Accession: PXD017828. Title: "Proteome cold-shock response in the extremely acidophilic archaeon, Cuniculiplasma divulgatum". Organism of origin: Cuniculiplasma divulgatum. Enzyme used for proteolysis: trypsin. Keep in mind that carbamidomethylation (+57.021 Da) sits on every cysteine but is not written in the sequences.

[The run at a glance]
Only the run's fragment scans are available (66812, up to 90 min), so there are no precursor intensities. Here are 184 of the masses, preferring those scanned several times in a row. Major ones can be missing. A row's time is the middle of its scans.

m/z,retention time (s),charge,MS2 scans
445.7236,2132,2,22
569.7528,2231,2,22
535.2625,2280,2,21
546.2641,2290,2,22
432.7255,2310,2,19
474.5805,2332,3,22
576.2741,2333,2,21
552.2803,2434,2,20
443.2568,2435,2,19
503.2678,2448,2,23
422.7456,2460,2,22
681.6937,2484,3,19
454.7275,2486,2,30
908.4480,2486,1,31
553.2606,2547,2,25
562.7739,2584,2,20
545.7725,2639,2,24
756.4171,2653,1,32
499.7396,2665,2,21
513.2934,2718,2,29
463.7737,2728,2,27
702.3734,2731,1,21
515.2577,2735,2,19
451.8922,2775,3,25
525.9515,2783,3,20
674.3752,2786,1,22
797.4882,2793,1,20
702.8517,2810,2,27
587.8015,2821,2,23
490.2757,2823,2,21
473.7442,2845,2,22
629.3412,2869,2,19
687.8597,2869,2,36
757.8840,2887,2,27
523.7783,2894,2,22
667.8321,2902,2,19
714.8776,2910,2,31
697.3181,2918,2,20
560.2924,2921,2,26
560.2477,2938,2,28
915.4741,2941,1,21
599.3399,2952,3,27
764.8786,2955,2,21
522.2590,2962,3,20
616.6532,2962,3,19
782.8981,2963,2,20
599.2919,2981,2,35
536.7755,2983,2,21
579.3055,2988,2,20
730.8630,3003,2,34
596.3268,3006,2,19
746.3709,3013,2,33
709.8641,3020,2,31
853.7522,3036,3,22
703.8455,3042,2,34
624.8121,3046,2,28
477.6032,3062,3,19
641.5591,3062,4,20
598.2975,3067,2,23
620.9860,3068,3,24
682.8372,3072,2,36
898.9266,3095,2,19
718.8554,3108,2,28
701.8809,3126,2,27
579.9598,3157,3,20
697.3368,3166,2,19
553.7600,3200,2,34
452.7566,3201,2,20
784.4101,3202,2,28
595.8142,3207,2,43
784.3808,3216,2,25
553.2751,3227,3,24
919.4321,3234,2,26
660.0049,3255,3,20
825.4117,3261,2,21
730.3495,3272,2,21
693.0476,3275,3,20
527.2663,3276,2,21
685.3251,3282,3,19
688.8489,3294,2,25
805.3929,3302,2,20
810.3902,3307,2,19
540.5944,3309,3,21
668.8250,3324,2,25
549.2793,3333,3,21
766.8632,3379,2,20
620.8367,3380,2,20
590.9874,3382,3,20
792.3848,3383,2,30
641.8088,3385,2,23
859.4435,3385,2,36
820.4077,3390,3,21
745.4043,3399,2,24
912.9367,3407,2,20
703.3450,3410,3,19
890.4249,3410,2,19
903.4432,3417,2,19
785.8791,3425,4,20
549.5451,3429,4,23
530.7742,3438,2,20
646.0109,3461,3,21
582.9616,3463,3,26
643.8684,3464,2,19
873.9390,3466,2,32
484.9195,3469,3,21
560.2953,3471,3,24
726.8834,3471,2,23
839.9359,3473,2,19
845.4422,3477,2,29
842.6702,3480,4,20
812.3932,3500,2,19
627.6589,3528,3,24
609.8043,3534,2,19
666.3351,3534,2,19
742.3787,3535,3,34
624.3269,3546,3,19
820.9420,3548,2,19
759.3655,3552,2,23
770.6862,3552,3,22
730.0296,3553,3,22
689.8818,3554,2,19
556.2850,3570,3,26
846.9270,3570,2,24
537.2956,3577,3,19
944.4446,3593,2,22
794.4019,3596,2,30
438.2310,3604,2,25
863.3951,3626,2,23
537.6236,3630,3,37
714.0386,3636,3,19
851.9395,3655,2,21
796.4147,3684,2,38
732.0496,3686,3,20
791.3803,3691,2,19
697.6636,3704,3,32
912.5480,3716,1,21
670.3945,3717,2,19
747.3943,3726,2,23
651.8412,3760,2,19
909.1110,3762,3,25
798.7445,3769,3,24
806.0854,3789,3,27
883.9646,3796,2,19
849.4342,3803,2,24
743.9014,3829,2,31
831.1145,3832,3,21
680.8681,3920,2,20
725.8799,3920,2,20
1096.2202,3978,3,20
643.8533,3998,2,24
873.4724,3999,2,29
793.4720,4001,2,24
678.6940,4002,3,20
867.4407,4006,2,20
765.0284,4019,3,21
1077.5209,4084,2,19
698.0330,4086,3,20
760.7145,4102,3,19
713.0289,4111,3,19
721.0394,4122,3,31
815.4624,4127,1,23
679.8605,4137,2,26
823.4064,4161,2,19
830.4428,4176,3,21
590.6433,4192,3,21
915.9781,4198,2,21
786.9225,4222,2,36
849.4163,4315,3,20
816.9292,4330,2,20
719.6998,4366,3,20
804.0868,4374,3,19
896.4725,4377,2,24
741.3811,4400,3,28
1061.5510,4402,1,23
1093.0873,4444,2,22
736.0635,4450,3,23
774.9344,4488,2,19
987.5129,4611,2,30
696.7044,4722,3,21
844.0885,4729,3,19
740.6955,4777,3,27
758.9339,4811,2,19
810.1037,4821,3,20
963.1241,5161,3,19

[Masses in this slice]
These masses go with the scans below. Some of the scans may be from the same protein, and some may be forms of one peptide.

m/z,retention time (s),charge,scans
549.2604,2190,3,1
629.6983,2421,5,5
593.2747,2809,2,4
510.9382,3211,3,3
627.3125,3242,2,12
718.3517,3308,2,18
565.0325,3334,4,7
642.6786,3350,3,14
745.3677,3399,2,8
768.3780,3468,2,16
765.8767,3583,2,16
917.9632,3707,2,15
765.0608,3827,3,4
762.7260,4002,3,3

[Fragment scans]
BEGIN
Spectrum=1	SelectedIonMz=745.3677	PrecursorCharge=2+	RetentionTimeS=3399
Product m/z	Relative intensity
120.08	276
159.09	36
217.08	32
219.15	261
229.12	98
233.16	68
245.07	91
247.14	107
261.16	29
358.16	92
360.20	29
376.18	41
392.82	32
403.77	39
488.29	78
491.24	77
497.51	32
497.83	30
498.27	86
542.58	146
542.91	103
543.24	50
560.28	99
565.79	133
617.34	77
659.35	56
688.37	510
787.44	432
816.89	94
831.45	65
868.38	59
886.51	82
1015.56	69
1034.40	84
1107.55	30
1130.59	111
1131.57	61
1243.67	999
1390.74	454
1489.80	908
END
Putative IDs:
  NFPVGEFMVAHGGK: 30%
Protein: Phosphoribosylaminoimidazole carboxylase ATPase subunit (CSP5_0498, A0A1N5T8E9), if the peptide is right
Peak annotations:
y11	1131.57
y3	261.16
Probably co-isolated: VFLDEVVAEANRK (2+, m/z 745.40): y4 488.29, y5 617.34, y6 688.37, y7 787.44, y8 886.51, y10 1130.59, y11 1243.67, y12 1390.74

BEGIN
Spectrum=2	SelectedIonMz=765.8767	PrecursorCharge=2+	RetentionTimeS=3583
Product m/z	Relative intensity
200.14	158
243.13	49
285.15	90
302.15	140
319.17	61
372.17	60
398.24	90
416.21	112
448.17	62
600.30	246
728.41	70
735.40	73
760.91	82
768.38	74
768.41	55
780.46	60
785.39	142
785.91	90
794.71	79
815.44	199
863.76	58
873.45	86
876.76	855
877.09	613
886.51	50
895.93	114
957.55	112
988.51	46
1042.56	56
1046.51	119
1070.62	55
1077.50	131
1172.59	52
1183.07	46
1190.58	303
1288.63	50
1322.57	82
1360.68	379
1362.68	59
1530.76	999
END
Putative IDs:
  IEEIDEEIDNLAK: 90%
Protein: Chromosome partition protein Smc (smc, A0A1N5U6E7)
Peak annotations:
parent	1530.76
y7-17	785.39
y9	1046.51
b3	372.17
y11	1288.63
b2	243.13

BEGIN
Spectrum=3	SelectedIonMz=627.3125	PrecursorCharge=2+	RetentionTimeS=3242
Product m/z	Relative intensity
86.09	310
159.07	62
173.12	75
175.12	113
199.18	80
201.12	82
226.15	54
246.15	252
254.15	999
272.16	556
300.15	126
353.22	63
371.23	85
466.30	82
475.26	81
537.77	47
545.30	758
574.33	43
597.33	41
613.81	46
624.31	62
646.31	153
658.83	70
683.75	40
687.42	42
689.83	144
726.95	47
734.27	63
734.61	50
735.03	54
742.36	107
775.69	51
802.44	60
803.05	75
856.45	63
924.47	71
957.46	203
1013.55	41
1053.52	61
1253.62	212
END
Putative IDs:
  SIGELISYDEK: 60%
Protein: Chromosome partition protein Smc (smc, A0A1N5U6E7), if the peptide is right
Peak annotations:
parent	1253.62
b2	201.12
y9	1053.52

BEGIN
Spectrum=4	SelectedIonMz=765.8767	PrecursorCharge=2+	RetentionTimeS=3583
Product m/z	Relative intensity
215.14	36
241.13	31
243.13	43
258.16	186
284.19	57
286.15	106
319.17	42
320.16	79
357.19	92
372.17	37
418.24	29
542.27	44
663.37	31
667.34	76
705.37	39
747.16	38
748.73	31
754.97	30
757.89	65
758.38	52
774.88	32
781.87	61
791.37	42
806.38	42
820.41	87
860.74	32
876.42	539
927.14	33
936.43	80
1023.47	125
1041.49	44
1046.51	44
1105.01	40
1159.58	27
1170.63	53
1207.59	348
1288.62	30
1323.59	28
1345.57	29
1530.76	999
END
The same precursor as scan 2 and at about the same time. Recurring here: scan 2's b2, b3, y9 and y11.
Putative IDs:
  IEEIDEEIDNLAK: 90%
Protein: Chromosome partition protein Smc (smc, A0A1N5U6E7)
Peak annotations:
parent	1530.76
y9	1046.51
b2	243.13
b3	372.17
a2	215.14
y11	1288.62
y10	1159.58

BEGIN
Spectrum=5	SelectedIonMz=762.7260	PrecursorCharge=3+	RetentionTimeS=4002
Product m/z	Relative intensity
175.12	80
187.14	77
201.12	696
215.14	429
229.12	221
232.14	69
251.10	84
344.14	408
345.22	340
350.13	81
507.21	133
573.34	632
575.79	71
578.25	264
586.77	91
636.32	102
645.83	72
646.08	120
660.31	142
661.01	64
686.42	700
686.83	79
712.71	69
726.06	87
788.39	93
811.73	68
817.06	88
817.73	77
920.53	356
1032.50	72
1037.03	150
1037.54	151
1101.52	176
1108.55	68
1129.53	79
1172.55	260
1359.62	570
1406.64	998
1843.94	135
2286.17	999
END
Putative IDs:
  TLDIGNIVEECHVIVTATSSK: 30%
Protein: Glutamyl-tRNA reductase (hemA, A0A1N5U091), if the peptide is right
Peak annotations:
parent	2286.17
b2	215.14
y17	1843.94
b14-18^2+	788.39
a2	187.14

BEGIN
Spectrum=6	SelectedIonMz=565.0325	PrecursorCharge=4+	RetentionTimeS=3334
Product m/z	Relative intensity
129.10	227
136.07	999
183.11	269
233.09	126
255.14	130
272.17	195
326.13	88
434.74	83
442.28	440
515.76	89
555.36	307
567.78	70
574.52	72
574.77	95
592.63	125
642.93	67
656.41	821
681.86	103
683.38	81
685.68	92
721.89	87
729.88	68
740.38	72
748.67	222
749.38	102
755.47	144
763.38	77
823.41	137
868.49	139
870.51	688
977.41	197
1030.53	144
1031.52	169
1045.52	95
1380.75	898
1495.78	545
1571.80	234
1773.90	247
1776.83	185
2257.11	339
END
Putative IDs:
  FSENELENAELLKDEHAIR: 60%
Protein: Glutamyl-tRNA reductase (hemA, A0A1N5U091), if the peptide is right
Peak annotations:
parent	2257.11
y7^2+	434.74
y6	740.38

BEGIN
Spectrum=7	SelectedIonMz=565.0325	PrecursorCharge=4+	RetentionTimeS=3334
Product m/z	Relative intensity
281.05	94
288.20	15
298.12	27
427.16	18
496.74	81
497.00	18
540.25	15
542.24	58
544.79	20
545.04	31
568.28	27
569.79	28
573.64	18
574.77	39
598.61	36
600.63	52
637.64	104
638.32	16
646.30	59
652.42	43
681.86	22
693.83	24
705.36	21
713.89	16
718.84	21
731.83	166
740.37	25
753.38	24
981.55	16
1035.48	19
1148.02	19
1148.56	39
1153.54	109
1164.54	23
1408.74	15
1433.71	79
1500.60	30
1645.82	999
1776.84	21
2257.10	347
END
Putative IDs:
  FSENELENAELLKDEHAIR: 60%
Protein: Glutamyl-tRNA reductase (hemA, A0A1N5U091), if the peptide is right
Peak annotations:
parent	2257.10
y6	740.37
y8	981.55
y12	1408.74
y2	288.20

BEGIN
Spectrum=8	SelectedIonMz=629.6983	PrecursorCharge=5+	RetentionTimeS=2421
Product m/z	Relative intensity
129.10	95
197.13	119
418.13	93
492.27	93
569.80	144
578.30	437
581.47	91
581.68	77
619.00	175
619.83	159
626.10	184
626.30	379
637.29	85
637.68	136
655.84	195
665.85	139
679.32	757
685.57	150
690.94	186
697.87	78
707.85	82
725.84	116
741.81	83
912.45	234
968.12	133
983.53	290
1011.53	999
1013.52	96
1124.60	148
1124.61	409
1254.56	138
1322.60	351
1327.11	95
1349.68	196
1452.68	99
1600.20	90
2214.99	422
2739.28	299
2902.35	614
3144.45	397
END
Putative IDs:
  ELYSSSEDHKENQSQQVQNHQLYQKP: 60%
Protein: Glutamyl-tRNA reductase (hemA, A0A1N5U091), if the peptide is right
Peak annotations:
y24	2902.35
y9^2+	578.30
b19-17	2214.99
parent	3144.45
parent-17^5+	626.30
y23	2739.28
parent-18^5+	626.10
y24^3+	968.12

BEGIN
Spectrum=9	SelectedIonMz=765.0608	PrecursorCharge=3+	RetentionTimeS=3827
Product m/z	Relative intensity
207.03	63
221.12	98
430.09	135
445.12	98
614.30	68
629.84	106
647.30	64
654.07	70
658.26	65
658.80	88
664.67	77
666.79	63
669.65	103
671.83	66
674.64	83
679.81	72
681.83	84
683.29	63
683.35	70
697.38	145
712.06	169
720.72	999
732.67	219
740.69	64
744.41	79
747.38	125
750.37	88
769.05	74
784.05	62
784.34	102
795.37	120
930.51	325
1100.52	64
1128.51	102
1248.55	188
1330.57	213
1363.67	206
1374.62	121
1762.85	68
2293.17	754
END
Putative IDs:
  RPDLVYVSPDGYLETNLVDK: 60%
Protein: phosphoribosylamine--glycine ligase (CPM_0826, A0A1R4A6S9), if the peptide is right
Peak annotations:
parent	2293.17
b8	930.51
y12	1363.67
b12^2+	681.83
b6	744.41

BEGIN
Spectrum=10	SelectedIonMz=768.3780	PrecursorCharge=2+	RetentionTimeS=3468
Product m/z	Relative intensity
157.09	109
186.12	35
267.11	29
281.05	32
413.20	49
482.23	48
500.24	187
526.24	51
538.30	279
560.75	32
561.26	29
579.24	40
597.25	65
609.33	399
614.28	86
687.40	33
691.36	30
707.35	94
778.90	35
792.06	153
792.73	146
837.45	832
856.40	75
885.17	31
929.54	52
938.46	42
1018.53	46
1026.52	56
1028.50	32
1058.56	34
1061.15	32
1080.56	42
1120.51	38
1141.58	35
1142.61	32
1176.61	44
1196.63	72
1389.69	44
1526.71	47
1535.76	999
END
Putative IDs:
  FSENELENAELLK: 90%
Protein: Glutamyl-tRNA reductase (hemA, A0A1N5U091)
Peak annotations:
parent	1535.76
y8	929.54
y9	1058.56
y6	687.40

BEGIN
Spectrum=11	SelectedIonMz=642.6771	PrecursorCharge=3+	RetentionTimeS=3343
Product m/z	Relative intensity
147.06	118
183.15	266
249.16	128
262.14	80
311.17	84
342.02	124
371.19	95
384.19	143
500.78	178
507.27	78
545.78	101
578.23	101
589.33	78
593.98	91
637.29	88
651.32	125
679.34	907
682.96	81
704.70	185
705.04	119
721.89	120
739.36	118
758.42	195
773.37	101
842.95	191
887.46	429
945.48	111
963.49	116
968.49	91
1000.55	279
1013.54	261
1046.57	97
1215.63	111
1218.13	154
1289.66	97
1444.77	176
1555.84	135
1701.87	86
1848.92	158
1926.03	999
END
Putative IDs:
  LQEIGAVNQLAEEDLKR: 90%
Protein: Chromosome partition protein Smc (smc, A0A1N5U6E7)
Peak annotations:
parent	1926.03
y15^2+	842.95
y14	1555.84
y13^2+	721.89
y10	1215.63
b3	371.19

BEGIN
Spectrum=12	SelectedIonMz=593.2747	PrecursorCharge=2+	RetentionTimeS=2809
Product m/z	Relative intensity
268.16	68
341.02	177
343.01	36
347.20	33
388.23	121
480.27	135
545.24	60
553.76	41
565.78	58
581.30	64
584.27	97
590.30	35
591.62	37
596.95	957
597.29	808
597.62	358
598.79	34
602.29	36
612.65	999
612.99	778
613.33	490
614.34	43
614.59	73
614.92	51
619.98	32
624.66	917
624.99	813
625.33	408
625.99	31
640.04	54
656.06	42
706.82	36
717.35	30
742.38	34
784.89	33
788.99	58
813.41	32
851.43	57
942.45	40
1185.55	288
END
Putative IDs:
  NEEAGSELSHL: 55%
Protein: Glutamyl-tRNA reductase (hemA, A0A1N5U091), if the peptide is right
Peak annotations:
parent-18^2+	584.27
y9	942.45
y7	742.38
y8	813.41

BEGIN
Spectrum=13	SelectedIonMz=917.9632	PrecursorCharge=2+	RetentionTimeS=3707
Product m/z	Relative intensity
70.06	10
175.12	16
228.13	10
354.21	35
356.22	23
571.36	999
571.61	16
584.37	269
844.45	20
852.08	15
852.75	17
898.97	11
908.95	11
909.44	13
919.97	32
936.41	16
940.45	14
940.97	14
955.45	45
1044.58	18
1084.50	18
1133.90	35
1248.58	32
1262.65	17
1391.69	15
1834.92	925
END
Putative IDs:
  VSSGLESMSIGEQEILR: 90%
Protein: Glutamyl-tRNA reductase (hemA, A0A1N5U091)
Peak annotations:
parent	1834.92
y7	844.45
y9	1044.58
y11	1262.65
y1	175.12
y12	1391.69
parent-18^2+	908.95

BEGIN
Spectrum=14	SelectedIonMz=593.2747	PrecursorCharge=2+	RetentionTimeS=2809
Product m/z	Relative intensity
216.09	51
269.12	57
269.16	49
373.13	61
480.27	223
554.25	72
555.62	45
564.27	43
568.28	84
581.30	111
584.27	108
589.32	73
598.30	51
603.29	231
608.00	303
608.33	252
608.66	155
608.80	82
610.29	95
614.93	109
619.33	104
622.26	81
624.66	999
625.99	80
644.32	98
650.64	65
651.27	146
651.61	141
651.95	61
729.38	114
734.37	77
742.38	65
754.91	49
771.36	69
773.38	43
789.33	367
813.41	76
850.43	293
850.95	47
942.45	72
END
Putative IDs:
  NEEAGSELSHL: 75%
Protein: Glutamyl-tRNA reductase (hemA, A0A1N5U091), if the peptide is right
Peak annotations:
parent-18^2+	584.27
y8	813.41
y9	942.45
y7	742.38
b3	373.13
a2	216.09
y2	269.16

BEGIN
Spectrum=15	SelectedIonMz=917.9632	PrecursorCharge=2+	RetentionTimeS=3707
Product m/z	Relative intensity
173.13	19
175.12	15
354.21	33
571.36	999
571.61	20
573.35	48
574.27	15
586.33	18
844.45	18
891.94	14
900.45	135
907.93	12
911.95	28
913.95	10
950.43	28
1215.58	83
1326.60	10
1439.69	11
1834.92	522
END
Putative IDs:
  VSSGLESMSIGEQEILR: 60%
Protein: Glutamyl-tRNA reductase (hemA, A0A1N5U091), if the peptide is right
Peak annotations:
parent	1834.92
y7	844.45
y1	175.12

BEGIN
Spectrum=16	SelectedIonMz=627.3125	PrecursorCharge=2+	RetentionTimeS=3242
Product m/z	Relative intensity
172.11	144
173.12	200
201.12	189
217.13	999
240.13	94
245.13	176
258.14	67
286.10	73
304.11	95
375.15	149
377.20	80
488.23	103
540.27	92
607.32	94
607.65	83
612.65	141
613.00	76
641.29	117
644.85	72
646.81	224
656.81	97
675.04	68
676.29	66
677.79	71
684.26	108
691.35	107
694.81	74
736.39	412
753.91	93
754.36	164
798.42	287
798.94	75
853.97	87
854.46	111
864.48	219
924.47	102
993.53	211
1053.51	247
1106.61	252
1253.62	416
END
Putative IDs:
  SIGELISYDEK: 90%
Protein: Chromosome partition protein Smc (smc, A0A1N5U6E7)
Peak annotations:
parent	1253.62
y9	1053.51
b2	201.12
y6	754.36
y5	641.29
b3-18	240.13
b3	258.14

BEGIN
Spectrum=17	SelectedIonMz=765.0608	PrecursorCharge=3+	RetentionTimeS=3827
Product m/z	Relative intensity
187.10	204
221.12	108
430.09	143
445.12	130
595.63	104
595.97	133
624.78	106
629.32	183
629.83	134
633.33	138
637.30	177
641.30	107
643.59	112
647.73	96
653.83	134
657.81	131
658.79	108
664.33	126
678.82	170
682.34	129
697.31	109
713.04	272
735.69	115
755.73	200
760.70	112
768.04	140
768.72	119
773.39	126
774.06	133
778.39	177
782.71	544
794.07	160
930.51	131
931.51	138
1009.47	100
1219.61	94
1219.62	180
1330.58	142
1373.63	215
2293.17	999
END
Putative IDs:
  RPDLVYVSPDGYLETNLVDK: 60%
Protein: phosphoribosylamine--glycine ligase (CPM_0826, A0A1R4A6S9), if the peptide is right
Peak annotations:
parent	2293.17
y8	931.51
b8	930.51
y12^2+	682.34

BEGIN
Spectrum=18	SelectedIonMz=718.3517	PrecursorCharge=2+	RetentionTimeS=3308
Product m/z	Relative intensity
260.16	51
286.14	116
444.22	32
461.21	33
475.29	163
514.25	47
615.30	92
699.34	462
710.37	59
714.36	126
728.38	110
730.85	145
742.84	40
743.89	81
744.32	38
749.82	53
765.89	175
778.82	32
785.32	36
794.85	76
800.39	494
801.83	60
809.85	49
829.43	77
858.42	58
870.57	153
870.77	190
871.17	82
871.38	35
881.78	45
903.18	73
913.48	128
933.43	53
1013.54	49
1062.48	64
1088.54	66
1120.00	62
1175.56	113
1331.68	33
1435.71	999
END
Putative IDs:
  LFIETEELGNDR: 90%
Protein: Phospholipase D/transphosphatidylase (CPM_0031, A0A1N5S0X3)
Peak annotations:
parent	1435.71
y10	1175.56
y9	1062.48
y8	933.43
y4	461.21

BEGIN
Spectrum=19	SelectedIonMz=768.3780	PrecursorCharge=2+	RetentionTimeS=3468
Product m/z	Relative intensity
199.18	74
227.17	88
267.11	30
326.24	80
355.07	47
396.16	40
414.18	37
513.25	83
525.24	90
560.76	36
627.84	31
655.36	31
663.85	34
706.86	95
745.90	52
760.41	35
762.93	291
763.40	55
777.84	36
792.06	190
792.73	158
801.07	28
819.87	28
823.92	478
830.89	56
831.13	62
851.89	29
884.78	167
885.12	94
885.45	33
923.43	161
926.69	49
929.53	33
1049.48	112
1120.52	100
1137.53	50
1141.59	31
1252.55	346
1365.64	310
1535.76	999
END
Putative IDs:
  FSENELENAELLK: 60%
Protein: Glutamyl-tRNA reductase (hemA, A0A1N5U091), if the peptide is right
Peak annotations:
parent	1535.76
y8	929.53

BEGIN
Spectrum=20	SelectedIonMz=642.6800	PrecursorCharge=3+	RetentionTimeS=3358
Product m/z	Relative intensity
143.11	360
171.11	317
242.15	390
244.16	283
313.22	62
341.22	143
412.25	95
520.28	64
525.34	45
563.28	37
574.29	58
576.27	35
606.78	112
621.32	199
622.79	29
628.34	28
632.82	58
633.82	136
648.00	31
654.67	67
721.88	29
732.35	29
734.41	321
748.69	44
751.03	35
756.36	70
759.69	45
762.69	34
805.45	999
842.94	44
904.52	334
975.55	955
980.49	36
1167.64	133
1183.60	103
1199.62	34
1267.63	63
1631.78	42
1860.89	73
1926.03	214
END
Putative IDs:
  LQEIGAVNQLAEEDLKR: 60%
Protein: Chromosome partition protein Smc (smc, A0A1N5U6E7), if the peptide is right
Peak annotations:
b2	242.15
parent	1926.03
y15^2+	842.94
y13^2+	721.88

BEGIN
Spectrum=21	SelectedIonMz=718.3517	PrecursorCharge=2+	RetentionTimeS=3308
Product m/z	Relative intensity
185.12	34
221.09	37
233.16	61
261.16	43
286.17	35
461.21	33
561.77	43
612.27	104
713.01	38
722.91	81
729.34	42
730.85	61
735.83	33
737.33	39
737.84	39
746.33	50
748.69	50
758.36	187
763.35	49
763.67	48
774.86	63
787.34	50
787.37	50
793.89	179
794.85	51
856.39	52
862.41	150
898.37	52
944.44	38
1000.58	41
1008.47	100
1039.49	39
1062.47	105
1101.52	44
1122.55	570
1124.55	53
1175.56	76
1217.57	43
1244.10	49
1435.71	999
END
Same precursor as scan 18 and at about the same time. Recurring here: that scan's y4, y9 and y10.
Putative IDs:
  LFIETEELGNDR: 90%
Protein: Phospholipase D/transphosphatidylase (CPM_0031, A0A1N5S0X3)
Peak annotations:
b7	862.41
y9	1062.47
y10	1175.56
a2	233.16
b2	261.16
y4	461.21

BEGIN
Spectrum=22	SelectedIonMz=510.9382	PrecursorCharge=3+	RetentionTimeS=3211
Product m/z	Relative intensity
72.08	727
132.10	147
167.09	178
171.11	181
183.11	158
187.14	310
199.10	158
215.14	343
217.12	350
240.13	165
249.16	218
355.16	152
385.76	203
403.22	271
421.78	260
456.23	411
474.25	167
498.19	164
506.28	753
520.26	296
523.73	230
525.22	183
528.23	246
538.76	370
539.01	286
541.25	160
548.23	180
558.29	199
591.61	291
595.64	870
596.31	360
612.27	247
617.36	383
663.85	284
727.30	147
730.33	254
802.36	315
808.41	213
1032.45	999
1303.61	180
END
Putative IDs:
  EKDIEVAETIIDR: 60%
Protein: Glutamyl-tRNA reductase (hemA, A0A1N5U091), if the peptide is right
Peak annotations:
y5	617.36
y3	403.22
b2-18	240.13
b3-18	355.16

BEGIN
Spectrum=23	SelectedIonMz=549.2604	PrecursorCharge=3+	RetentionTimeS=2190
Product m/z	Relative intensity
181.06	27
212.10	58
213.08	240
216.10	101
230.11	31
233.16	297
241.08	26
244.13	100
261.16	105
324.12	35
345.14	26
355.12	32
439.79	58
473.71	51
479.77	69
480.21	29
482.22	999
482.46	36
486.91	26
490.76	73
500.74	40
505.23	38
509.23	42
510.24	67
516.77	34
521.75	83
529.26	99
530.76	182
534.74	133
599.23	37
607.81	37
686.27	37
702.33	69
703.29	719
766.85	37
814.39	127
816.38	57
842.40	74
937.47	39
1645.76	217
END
Putative IDs:
  LEEEEEKLNENNR: 90%
Protein: Chromosome partition protein Smc (smc, A0A1N5U6E7)
Peak annotations:
parent	1645.76
y11^2+	702.33
b8^2+	500.74
y12^2+	766.85

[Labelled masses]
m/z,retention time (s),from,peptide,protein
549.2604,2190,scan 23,LEEEEEKLNENNR,smc
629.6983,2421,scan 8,ELYSSSEDHKENQSQQVQNHQLYQKP (uncertain),"hemA, if the peptide is right"
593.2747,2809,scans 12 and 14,NEEAGSELSHL (uncertain),"hemA, if the peptide is right"
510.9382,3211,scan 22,EKDIEVAETIIDR (uncertain),"hemA, if the peptide is right"
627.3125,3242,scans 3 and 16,SIGELISYDEK,smc
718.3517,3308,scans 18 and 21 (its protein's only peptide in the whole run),LFIETEELGNDR,Phospholipase D/transphosphatidylase (A0A1N5S0X3) (rests on one peptide)
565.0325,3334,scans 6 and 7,FSENELENAELLKDEHAIR (uncertain),"hemA, if the peptide is right"
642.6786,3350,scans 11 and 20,LQEIGAVNQLAEEDLKR,smc
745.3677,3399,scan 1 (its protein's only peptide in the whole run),NFPVGEFMVAHGGK (only a guess),"Phosphoribosylaminoimidazole carboxylase ATPase subunit (A0A1N5T8E9), if the peptide is right (rests on one peptide)"
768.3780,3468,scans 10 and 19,FSENELENAELLK,hemA
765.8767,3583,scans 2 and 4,IEEIDEEIDNLAK,smc
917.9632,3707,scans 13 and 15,VSSGLESMSIGEQEILR,hemA
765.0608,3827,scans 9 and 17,RPDLVYVSPDGYLETNLVDK (uncertain),"phosphoribosylamine--glycine ligase (A0A1R4A6S9), if the peptide is right"
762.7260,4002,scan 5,TLDIGNIVEECHVIVTATSSK (only a guess),"hemA, if the peptide is right"

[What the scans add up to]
- Scans 2, 4, 11, 16 and 23: 4 peptides of Chromosome partition protein Smc (smc, A0A1N5U6E7). These scans cover residues 335-347, 531-541, 875-887 and 970-986 of its 1172 residues. Scans 3 and 20 may belong here too.
- Scans 10 and 13: 2 peptides of Glutamyl-tRNA reductase (hemA, A0A1N5U091). These scans cover residues 63-75 and 86-102 of its 423 residues. Scans 5, 6, 7, 8, 12, 14, 15, 19 and 22 may belong here too.